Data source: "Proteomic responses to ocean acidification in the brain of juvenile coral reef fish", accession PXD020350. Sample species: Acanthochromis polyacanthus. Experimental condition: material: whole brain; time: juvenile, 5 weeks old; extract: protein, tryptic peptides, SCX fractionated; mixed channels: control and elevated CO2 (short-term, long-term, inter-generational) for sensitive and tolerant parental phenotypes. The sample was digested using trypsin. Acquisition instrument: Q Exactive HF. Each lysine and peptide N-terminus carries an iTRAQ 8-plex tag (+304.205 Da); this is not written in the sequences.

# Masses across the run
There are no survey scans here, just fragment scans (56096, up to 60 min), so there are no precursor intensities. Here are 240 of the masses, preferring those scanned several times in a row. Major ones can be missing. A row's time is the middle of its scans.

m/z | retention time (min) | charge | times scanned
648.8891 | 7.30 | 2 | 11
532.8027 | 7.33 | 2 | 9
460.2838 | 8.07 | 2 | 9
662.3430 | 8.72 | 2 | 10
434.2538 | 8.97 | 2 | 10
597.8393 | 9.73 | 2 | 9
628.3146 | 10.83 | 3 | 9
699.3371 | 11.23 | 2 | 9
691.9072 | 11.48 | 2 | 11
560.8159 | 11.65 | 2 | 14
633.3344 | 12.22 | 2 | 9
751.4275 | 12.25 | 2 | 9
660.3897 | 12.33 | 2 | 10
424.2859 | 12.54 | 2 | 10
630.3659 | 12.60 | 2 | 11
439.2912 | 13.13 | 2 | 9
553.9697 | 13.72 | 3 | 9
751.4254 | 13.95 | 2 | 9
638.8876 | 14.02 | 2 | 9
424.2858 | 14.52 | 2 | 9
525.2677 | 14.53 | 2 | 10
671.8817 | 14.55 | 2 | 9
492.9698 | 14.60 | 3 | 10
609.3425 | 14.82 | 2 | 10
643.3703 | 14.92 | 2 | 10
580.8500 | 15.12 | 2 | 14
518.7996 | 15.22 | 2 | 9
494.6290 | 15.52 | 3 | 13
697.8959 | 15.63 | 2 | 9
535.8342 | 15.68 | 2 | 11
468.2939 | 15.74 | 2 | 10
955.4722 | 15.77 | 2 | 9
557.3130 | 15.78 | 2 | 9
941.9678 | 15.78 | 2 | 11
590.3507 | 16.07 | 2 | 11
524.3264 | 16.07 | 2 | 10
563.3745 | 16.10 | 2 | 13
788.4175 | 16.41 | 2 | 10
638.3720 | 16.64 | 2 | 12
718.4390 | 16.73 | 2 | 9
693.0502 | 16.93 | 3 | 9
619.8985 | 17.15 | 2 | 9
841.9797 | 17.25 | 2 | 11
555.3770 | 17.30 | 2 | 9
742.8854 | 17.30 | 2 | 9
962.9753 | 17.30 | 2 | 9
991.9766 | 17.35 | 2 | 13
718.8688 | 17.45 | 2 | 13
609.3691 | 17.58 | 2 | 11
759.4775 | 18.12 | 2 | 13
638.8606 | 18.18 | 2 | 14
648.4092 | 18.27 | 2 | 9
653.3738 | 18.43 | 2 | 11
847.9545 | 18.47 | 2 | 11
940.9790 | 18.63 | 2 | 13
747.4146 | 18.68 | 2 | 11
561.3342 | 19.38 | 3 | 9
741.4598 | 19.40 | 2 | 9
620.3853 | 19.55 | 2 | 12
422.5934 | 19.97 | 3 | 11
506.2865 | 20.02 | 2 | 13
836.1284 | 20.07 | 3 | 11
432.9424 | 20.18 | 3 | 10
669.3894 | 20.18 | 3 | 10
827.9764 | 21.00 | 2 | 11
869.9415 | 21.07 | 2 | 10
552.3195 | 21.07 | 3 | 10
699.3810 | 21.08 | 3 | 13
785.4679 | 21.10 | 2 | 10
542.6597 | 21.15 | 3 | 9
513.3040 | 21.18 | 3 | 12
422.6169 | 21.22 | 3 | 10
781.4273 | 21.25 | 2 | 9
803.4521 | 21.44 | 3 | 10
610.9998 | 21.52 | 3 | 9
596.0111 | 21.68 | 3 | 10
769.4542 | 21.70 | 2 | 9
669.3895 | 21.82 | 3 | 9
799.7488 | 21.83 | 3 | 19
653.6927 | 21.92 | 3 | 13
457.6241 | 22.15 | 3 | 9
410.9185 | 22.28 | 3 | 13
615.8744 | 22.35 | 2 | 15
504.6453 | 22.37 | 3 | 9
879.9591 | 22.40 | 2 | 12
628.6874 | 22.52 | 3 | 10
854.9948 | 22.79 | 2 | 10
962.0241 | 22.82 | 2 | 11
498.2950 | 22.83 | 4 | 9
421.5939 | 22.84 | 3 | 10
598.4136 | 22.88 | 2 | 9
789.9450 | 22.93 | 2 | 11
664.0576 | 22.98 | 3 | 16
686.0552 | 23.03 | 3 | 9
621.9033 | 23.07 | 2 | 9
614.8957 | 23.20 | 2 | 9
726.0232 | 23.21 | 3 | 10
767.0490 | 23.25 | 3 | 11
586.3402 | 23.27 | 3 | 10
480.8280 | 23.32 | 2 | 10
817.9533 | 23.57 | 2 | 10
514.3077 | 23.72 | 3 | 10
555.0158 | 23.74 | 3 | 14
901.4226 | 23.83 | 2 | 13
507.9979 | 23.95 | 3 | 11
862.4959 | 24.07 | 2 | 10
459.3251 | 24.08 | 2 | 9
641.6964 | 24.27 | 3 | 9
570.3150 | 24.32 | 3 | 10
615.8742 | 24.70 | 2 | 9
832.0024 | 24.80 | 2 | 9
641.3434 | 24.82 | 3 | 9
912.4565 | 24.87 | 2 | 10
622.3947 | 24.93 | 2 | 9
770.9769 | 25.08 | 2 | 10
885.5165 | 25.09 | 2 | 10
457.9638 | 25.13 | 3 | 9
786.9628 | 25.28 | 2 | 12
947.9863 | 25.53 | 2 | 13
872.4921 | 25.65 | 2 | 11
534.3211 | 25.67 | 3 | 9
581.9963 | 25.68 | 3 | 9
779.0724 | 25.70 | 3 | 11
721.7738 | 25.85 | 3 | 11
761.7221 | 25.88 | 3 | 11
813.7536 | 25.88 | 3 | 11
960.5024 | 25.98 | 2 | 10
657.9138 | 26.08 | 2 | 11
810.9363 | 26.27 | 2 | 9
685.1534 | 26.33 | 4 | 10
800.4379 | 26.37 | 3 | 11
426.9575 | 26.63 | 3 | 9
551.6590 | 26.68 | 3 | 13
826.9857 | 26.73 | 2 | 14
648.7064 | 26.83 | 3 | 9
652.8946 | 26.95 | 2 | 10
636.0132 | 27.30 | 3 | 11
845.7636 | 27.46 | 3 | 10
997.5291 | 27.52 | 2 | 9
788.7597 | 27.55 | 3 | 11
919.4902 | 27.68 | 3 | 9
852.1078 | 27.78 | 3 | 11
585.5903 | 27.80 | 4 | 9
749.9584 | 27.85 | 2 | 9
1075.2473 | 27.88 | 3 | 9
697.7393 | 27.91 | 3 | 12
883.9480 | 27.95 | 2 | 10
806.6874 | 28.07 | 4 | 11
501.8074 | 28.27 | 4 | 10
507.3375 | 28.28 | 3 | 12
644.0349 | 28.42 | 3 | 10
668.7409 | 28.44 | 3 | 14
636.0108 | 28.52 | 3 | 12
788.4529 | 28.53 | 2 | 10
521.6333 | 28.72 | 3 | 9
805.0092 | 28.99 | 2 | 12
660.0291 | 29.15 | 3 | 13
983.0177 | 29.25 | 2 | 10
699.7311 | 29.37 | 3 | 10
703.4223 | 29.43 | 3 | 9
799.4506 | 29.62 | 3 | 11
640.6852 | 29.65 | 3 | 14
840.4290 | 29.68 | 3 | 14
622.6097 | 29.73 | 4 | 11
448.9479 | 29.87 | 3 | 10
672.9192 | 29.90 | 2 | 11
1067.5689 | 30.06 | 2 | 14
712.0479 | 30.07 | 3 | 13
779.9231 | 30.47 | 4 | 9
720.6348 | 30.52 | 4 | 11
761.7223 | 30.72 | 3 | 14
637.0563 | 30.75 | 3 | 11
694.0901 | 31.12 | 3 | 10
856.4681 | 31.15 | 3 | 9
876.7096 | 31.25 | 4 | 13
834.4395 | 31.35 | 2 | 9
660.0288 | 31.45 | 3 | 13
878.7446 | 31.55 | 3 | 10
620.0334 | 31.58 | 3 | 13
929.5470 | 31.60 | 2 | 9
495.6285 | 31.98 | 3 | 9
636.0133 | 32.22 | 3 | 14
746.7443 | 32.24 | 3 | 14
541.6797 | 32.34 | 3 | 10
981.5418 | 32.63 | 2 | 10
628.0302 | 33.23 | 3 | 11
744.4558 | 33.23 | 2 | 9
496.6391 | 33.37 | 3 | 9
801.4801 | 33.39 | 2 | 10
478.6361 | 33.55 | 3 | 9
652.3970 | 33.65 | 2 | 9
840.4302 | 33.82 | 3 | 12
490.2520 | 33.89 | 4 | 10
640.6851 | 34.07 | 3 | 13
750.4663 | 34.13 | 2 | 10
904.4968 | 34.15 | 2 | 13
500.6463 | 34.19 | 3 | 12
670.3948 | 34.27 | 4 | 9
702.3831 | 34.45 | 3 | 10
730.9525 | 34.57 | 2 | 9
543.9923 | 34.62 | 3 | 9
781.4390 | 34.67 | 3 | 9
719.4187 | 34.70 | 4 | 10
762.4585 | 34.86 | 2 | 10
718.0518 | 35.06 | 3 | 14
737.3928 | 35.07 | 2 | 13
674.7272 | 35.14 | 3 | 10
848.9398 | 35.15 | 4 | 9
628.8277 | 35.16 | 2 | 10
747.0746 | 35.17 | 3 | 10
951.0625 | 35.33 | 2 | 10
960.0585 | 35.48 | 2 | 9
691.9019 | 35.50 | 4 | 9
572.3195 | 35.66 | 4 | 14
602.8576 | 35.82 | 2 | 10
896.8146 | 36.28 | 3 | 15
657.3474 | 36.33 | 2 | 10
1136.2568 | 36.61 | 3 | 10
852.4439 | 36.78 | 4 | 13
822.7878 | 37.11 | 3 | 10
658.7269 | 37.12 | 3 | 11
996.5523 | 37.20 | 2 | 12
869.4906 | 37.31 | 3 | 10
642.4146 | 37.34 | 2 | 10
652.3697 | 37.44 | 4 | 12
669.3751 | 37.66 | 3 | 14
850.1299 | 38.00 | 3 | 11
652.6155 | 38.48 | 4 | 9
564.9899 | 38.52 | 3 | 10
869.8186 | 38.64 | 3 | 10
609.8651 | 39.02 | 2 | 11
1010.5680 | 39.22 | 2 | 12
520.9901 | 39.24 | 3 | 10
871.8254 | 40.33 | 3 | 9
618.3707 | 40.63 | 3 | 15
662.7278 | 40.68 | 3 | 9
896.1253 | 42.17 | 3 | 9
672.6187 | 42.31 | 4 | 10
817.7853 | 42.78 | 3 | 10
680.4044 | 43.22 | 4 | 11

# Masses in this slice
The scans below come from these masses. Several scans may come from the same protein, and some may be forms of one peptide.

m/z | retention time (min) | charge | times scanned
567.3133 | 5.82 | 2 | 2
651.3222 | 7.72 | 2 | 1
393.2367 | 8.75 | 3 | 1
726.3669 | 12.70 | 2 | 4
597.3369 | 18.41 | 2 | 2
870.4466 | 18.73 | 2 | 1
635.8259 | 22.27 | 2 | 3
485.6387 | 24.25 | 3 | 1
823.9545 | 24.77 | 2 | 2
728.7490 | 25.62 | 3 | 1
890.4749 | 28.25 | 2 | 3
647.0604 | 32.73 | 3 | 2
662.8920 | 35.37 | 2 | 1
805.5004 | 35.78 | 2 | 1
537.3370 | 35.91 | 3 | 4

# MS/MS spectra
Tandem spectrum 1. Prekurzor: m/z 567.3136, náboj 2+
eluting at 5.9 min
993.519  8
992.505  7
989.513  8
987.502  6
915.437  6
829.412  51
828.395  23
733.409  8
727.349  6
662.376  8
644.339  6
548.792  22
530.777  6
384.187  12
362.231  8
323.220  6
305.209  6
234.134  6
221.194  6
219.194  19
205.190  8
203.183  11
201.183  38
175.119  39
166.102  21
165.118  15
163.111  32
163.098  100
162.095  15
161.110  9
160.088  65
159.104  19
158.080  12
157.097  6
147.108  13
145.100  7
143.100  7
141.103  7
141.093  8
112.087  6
Annotation: R-17 immonium = 112.09, y1 = 175.12, whole tag = 305.21, b1 = 362.23, y3-17 = 384.19, y6 = 644.34, b4 = 662.38, b5 = 733.41
Putative peptide: GQTAAPER
Estimated probability: 90%

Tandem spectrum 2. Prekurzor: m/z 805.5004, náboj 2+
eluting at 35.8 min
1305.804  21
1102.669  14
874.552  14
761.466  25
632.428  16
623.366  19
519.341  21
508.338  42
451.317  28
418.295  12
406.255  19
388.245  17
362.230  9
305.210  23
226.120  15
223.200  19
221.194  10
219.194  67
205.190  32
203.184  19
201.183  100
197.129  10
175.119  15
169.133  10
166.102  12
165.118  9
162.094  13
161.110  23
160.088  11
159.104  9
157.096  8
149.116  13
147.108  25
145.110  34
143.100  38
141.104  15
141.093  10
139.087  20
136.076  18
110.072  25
Annotation: whole tag = 305.21, b1 = 406.26, y1 = 451.32, y2 = 508.34, b2 = 519.34, y3 = 623.37, b3 = 632.43, b4 = 761.47, b5 = 874.55, b7 = 1102.67
Putative peptide: TLLELLDGK
Estimated probability: 99%

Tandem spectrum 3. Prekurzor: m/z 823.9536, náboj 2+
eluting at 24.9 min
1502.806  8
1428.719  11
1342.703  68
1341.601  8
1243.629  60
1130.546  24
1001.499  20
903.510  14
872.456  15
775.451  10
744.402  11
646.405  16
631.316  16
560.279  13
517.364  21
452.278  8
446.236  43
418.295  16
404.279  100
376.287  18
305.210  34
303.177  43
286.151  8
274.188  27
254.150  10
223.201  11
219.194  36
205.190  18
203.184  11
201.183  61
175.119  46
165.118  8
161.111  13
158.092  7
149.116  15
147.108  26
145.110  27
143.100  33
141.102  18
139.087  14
Annotation: y1-17 = 158.09, y1 = 175.12, y2-17 = 286.15, y2 = 303.18, whole tag = 305.21, a1 = 376.29, b1 = 404.28, b2 = 517.36, y5 = 560.28, y6 = 631.32, b3 = 646.41, y7 = 744.40, b4 = 775.45, y8 = 872.46, b5 = 903.51, y9 = 1001.50, y10 = 1130.55, y11 = 1243.63
Putative peptide: VLEEQLAGAEQR
Estimated probability: 99%

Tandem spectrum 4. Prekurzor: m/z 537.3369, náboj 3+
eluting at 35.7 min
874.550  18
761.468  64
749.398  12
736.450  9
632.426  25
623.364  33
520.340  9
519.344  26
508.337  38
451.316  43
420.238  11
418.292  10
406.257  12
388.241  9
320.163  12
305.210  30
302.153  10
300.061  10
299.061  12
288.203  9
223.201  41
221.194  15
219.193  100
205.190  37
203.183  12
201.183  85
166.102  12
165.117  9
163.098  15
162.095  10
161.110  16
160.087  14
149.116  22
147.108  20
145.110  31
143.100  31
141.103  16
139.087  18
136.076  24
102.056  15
Same neutral mass as scan 2, at another charge and at about the same time. Recurring here: scan 2's b1, b2, b3, b4, b5, y1, y2 and y3.
Annotation: E immonium = 102.06, whole tag = 305.21, b1 = 406.26, y1 = 451.32, y2 = 508.34, b2 = 519.34, y3 = 623.36, b3 = 632.43, y4 = 736.45, b4 = 761.47, b5 = 874.55
Putative peptide: TLLELLDGK
Estimated probability: 99%

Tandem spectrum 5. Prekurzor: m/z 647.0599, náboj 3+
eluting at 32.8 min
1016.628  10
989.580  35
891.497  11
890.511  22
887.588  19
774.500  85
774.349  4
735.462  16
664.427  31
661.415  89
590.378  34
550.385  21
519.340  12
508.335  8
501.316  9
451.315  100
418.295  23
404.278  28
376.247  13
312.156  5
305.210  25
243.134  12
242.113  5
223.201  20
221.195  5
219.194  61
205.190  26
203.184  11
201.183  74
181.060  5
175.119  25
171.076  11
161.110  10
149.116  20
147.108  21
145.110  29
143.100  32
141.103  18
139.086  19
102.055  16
Annotation: E immonium = 102.06, int LE = 243.13, whole tag = 305.21, b1 = 418.30, y1 = 451.32, b2 = 519.34, y2 = 550.39, b3 = 590.38, b4 = 661.42, y3 = 664.43, y4 = 735.46, b5 = 774.50, b6 = 887.59, b7 = 1016.63
Putative peptide: LTAALLESTANVK
Estimated probability: 99%

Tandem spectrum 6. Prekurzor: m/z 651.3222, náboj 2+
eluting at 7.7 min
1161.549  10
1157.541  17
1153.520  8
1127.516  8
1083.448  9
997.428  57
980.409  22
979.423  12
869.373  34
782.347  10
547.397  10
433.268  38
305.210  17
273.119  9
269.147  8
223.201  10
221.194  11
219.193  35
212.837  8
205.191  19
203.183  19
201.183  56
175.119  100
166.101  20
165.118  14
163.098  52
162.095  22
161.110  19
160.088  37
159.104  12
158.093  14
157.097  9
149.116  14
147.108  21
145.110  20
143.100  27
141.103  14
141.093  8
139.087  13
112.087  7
Annotation: R-17 immonium = 112.09, y1-17 = 158.09, y1 = 175.12, y2-17 = 273.12, whole tag = 305.21, b1 = 433.27, y7 = 782.35, y8 = 869.37, b8 = 1127.52
Putative peptide: QSSNSGFDR
Estimated probability: 90%

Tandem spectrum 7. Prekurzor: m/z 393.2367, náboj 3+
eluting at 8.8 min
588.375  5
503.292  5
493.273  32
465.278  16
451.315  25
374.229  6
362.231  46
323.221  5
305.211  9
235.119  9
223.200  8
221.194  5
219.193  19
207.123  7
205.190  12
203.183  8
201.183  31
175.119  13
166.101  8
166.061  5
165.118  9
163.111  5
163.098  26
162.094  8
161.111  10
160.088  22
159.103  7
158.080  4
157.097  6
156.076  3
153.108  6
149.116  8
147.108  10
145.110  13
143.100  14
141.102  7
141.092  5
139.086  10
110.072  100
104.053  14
Annotation: no assignments
Putative peptide: no confident match

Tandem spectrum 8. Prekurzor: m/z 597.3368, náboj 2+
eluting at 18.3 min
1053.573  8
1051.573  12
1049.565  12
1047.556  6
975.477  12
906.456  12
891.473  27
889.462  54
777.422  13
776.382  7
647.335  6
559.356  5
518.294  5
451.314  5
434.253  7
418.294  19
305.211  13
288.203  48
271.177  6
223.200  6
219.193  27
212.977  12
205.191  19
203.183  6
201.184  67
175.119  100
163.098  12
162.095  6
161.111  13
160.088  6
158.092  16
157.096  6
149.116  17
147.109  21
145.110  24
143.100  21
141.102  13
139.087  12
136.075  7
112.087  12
Annotation: R-17 immonium = 112.09, y1-17 = 158.09, y1 = 175.12, y2-17 = 271.18, y2 = 288.20, whole tag = 305.21, b1 = 418.29, y4 = 518.29, y5 = 647.34, y6 = 776.38, b4 = 777.42, b5 = 906.46
Putative peptide: LEETELR
Estimated probability: 90%

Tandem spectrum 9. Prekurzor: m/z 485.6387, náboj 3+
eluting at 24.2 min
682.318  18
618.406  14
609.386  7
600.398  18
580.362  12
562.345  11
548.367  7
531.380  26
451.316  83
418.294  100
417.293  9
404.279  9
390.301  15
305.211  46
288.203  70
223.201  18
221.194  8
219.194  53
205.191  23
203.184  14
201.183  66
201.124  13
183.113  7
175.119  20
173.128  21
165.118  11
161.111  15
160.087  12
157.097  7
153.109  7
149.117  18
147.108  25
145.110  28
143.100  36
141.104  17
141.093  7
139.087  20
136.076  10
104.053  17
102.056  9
Annotation: whole tag = 305.21, a1 = 390.30, b1 = 418.29, y1 = 451.32, b2 = 531.38, b3-18 = 600.40, y3 = 609.39, b3 = 618.41
Putative peptide: IISLDGTK
Estimated probability: 65%

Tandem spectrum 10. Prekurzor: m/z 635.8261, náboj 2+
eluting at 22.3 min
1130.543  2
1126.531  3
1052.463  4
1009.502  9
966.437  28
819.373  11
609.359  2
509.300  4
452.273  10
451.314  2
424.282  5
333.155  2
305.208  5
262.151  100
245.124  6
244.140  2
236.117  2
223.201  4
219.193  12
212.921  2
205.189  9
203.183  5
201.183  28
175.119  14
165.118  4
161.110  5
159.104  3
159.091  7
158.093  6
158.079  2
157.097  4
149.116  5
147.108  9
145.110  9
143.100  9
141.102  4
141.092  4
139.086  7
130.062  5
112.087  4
Annotation: R-17 immonium = 112.09, y1-17 = 158.09, W immonium = 159.09, y1 = 175.12, y2-18 = 244.14, y2-17 = 245.12, y2 = 262.15, a1 = 424.28, b2 = 509.30, a3 = 609.36, y7 = 819.37, b6 = 1009.50
Putative peptide: FGQWADSR
Estimated probability: 99%

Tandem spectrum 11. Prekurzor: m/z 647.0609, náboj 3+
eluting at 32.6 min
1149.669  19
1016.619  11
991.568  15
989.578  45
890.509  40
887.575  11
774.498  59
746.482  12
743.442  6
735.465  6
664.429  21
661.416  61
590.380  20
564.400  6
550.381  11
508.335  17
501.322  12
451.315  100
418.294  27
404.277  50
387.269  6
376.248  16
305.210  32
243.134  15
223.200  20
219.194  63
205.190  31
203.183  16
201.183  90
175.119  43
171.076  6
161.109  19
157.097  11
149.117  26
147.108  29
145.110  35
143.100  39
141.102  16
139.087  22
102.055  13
The same precursor as scan 5 and at about the same time. The peaks in common include that scan's b4, b5, b6, b7, y1, y2, y3 and y4.
Annotation: E immonium = 102.06, whole tag = 305.21, b1 = 418.29, y1 = 451.32, b2-18 = 501.32, y2 = 550.38, b3 = 590.38, b4 = 661.42, y3 = 664.43, y4 = 735.47, b5 = 774.50, b6 = 887.58, b7 = 1016.62
Putative peptide: LTAALLESTANVK
Estimated probability: 99%

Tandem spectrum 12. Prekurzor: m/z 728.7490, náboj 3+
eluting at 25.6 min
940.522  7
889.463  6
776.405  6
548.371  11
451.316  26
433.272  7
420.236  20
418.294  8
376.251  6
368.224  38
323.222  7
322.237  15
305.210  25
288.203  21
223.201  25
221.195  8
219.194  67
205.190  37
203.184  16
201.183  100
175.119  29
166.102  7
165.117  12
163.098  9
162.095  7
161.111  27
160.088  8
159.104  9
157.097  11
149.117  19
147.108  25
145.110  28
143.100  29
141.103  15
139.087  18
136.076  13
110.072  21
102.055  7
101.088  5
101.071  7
Annotation: Q immonium = 101.07, E immonium = 102.06, y1 = 175.12, y2 = 288.20, whole tag = 305.21, b1 = 420.24, y7 = 889.46, b11-17(2+) = 940.52
Putative peptide: DTLTQKLEETELR
Estimated probability: 90%

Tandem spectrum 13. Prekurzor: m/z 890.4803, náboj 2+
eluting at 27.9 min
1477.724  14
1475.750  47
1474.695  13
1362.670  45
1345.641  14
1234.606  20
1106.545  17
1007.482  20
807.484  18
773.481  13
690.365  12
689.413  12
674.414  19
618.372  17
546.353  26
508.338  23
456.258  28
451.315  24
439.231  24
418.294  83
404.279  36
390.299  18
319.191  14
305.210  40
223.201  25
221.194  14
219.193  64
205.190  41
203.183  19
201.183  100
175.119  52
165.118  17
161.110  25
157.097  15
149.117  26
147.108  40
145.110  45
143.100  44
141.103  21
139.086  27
Annotation: y1 = 175.12, whole tag = 305.21, a1 = 390.30, b1 = 418.29, y4-17 = 439.23, y4 = 456.26, b2 = 546.35, b3 = 674.41, y6 = 690.37, b4 = 773.48, y9 = 1007.48, y10 = 1106.55, y11 = 1234.61, y12-17 = 1345.64, y12 = 1362.67
Putative peptide: IQQVTSEFSPPSR
Estimated probability: 99%

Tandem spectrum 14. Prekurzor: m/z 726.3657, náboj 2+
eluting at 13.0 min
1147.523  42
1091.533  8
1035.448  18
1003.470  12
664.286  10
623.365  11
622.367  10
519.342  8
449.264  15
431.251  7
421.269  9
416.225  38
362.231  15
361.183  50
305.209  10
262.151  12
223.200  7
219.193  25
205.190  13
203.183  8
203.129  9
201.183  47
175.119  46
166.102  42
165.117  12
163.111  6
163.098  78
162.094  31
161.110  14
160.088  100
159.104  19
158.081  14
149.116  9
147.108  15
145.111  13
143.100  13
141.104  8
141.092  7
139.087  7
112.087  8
Annotation: R-17 immonium = 112.09, y1 = 175.12, whole tag = 305.21, y3 = 361.18, b1 = 362.23, a2 = 421.27, b2-18 = 431.25, b2 = 449.26, y6 = 664.29, y9 = 1003.47, b8 = 1091.53
Putative peptide: GSPLESTDGER
Estimated probability: 99%

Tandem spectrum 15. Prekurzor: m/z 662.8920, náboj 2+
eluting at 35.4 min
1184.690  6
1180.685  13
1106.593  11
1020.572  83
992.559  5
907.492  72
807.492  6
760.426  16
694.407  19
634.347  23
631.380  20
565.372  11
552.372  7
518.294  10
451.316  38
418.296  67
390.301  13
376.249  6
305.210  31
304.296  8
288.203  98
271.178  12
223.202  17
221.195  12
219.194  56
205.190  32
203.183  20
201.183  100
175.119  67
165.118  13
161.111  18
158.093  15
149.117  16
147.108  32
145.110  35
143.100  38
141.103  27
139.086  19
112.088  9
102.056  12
Annotation: E immonium = 102.06, R-17 immonium = 112.09, y1-17 = 158.09, y1 = 175.12, y2-17 = 271.18, y2 = 288.20, a1 = 390.30, b1 = 418.30, y4 = 518.29, b2 = 565.37, y5 = 631.38, b3 = 694.41, y6 = 760.43, b4 = 807.49, y7 = 907.49
Putative peptide: IFELTELR
Estimated probability: 99%

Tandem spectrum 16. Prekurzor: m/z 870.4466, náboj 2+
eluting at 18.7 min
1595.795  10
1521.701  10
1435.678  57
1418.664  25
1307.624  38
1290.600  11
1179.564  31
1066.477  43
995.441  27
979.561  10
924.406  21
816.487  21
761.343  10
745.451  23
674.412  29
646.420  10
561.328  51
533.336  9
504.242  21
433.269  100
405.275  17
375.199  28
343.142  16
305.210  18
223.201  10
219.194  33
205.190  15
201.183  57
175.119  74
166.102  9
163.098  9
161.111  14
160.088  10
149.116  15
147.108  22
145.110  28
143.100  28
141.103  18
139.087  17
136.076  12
Annotation: Y immonium = 136.08, y1 = 175.12, whole tag = 305.21, y3 = 375.20, a1 = 405.28, b1 = 433.27, y4 = 504.24, a2 = 533.34, b2 = 561.33, a3 = 646.42, b3 = 674.41, b4 = 745.45, y6 = 761.34, b5 = 816.49, y7 = 924.41, y8 = 995.44, y9 = 1066.48, y10 = 1179.56, y11-17 = 1290.60, y11 = 1307.62
Putative peptide: QQLAAYQEEAER
Estimated probability: 99%

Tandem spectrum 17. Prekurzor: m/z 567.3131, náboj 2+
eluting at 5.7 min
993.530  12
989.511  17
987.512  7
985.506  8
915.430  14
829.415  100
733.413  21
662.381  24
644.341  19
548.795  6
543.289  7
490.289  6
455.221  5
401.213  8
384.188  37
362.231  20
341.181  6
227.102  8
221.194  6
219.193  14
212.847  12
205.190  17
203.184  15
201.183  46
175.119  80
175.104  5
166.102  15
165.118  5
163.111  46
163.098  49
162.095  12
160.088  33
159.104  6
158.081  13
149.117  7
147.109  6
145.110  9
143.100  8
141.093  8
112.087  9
The same precursor as scan 1 and at about the same time. Recurring here: that scan's b1, b4, b5, y1 and y6.
Annotation: R-17 immonium = 112.09, y1 = 175.12, int TAAP = 341.18, b1 = 362.23, y3-17 = 384.19, y3 = 401.21, y4-17 = 455.22, b2 = 490.29, y5 = 543.29, y6 = 644.34, b4 = 662.38, b5 = 733.41
Putative peptide: GQTAAPER
Estimated probability: 99%

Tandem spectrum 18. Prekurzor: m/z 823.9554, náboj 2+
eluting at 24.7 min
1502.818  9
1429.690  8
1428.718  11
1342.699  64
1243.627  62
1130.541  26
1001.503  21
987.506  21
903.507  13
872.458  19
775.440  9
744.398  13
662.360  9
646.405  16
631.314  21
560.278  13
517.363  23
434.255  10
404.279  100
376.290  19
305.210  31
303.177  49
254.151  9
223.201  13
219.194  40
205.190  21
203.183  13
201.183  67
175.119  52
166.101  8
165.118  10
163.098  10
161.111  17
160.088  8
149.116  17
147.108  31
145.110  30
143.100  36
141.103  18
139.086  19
Same precursor as scan 3 and at about the same time. The peaks in common include that scan's y2, y5, y6, y7, y8, y9, y10 and y11.
Annotation: y1 = 175.12, y2 = 303.18, whole tag = 305.21, a1 = 376.29, b1 = 404.28, b2 = 517.36, y5 = 560.28, y6 = 631.31, b3 = 646.41, y7 = 744.40, y8 = 872.46, b5 = 903.51, y9 = 1001.50, y10 = 1130.54, y11 = 1243.63
Putative peptide: VLEEQLAGAEQR
Estimated probability: 99%

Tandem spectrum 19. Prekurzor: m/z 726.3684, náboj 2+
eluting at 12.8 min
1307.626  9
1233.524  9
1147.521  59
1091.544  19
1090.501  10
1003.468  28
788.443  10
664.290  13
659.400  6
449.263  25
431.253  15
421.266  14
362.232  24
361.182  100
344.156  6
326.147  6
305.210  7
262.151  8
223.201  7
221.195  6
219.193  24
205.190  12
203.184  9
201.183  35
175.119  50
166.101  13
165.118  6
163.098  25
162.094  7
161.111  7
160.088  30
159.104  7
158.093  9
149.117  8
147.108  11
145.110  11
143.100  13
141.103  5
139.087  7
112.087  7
Same precursor as scan 14 and at about the same time. Shared peaks include that scan's b1, b2, b8, y1, y3, y6 and y9.
Annotation: R-17 immonium = 112.09, y1-17 = 158.09, y1 = 175.12, whole tag = 305.21, y3-17 = 344.16, y3 = 361.18, b1 = 362.23, a2 = 421.27, b2-18 = 431.25, b2 = 449.26, b4 = 659.40, y6 = 664.29, b5 = 788.44, y9 = 1003.47, y10 = 1090.50, b8 = 1091.54
Putative peptide: GSPLESTDGER
Estimated probability: 99%

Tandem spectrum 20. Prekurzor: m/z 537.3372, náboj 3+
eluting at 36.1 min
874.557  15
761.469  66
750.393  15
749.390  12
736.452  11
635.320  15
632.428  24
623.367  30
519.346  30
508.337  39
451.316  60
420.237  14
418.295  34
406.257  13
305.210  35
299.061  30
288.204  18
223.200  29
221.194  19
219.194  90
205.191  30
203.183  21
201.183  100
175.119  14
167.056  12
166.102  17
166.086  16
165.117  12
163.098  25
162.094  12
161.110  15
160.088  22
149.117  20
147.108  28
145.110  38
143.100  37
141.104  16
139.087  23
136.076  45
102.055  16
The same precursor as scan 4 and at about the same time. The peaks in common include scan 4's b2, b3, b4, b5, y1, y2, y3 and y4.
Annotation: E immonium = 102.06, b1 = 406.26, y1 = 451.32, y2 = 508.34, b2 = 519.35, y3 = 623.37, b3 = 632.43, y4 = 736.45, b4 = 761.47, b5 = 874.56
Putative peptide: TLLELLDGK
Estimated probability: 99%

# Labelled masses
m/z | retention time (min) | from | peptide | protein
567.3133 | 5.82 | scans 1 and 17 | GQTAAPER | RRM domain-containing protein (A0A3Q1G649)
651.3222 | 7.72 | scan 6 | QSSNSGFDR | RRM domain-containing protein (A0A3Q1G649)
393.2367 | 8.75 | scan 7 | not assigned | -
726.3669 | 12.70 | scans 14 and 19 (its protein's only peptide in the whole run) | GSPLESTDGER | Nuclear factor 1 (A0A3Q1F2X1) (rests on one peptide)
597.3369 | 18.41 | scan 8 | LEETELR | Homer protein homolog 1 (A0A3Q1FRY3)
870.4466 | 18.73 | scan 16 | QQLAAYQEEAER | Homer protein homolog 1 (A0A3Q1FRY3)
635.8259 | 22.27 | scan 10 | FGQWADSR | Homer protein homolog 1 (A0A3Q1FRY3)
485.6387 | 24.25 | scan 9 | IISLDGTK (uncertain) | Homer protein homolog 1 (A0A3Q1FRY3), if the peptide is right
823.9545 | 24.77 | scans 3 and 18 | VLEEQLAGAEQR | Homer protein homolog 1 (A0A3Q1FRY3)
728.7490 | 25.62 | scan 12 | DTLTQKLEETELR | Homer protein homolog 1 (A0A3Q1FRY3)
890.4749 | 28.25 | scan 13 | IQQVTSEFSPPSR | RRM domain-containing protein (A0A3Q1G649)
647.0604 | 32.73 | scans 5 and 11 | LTAALLESTANVK | Homer protein homolog 1 (A0A3Q1FRY3)
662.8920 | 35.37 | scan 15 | IFELTELR | Homer protein homolog 1 (A0A3Q1FRY3)
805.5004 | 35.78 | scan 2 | TLLELLDGK | Homer protein homolog 1 (A0A3Q1FRY3)
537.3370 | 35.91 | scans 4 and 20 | TLLELLDGK | Homer protein homolog 1 (A0A3Q1FRY3)

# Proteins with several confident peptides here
- Scans 1, 6, 13 and 17: 3 peptides of RRM domain-containing protein (A0A3Q1G649). These scans cover residues 84-91 and 169-190 of its 247 residues.
- Scans 2, 3, 4, 5, 8, 10, 11, 12, 15, 16, 18 and 20: 8 peptides of Homer protein homolog 1 (A0A3Q1FRY3). These scans cover residues 76-83, 202-214, 218-229, 290-302, 305-316 and 333-349 of its 360 residues. Scan 9 may belong here too.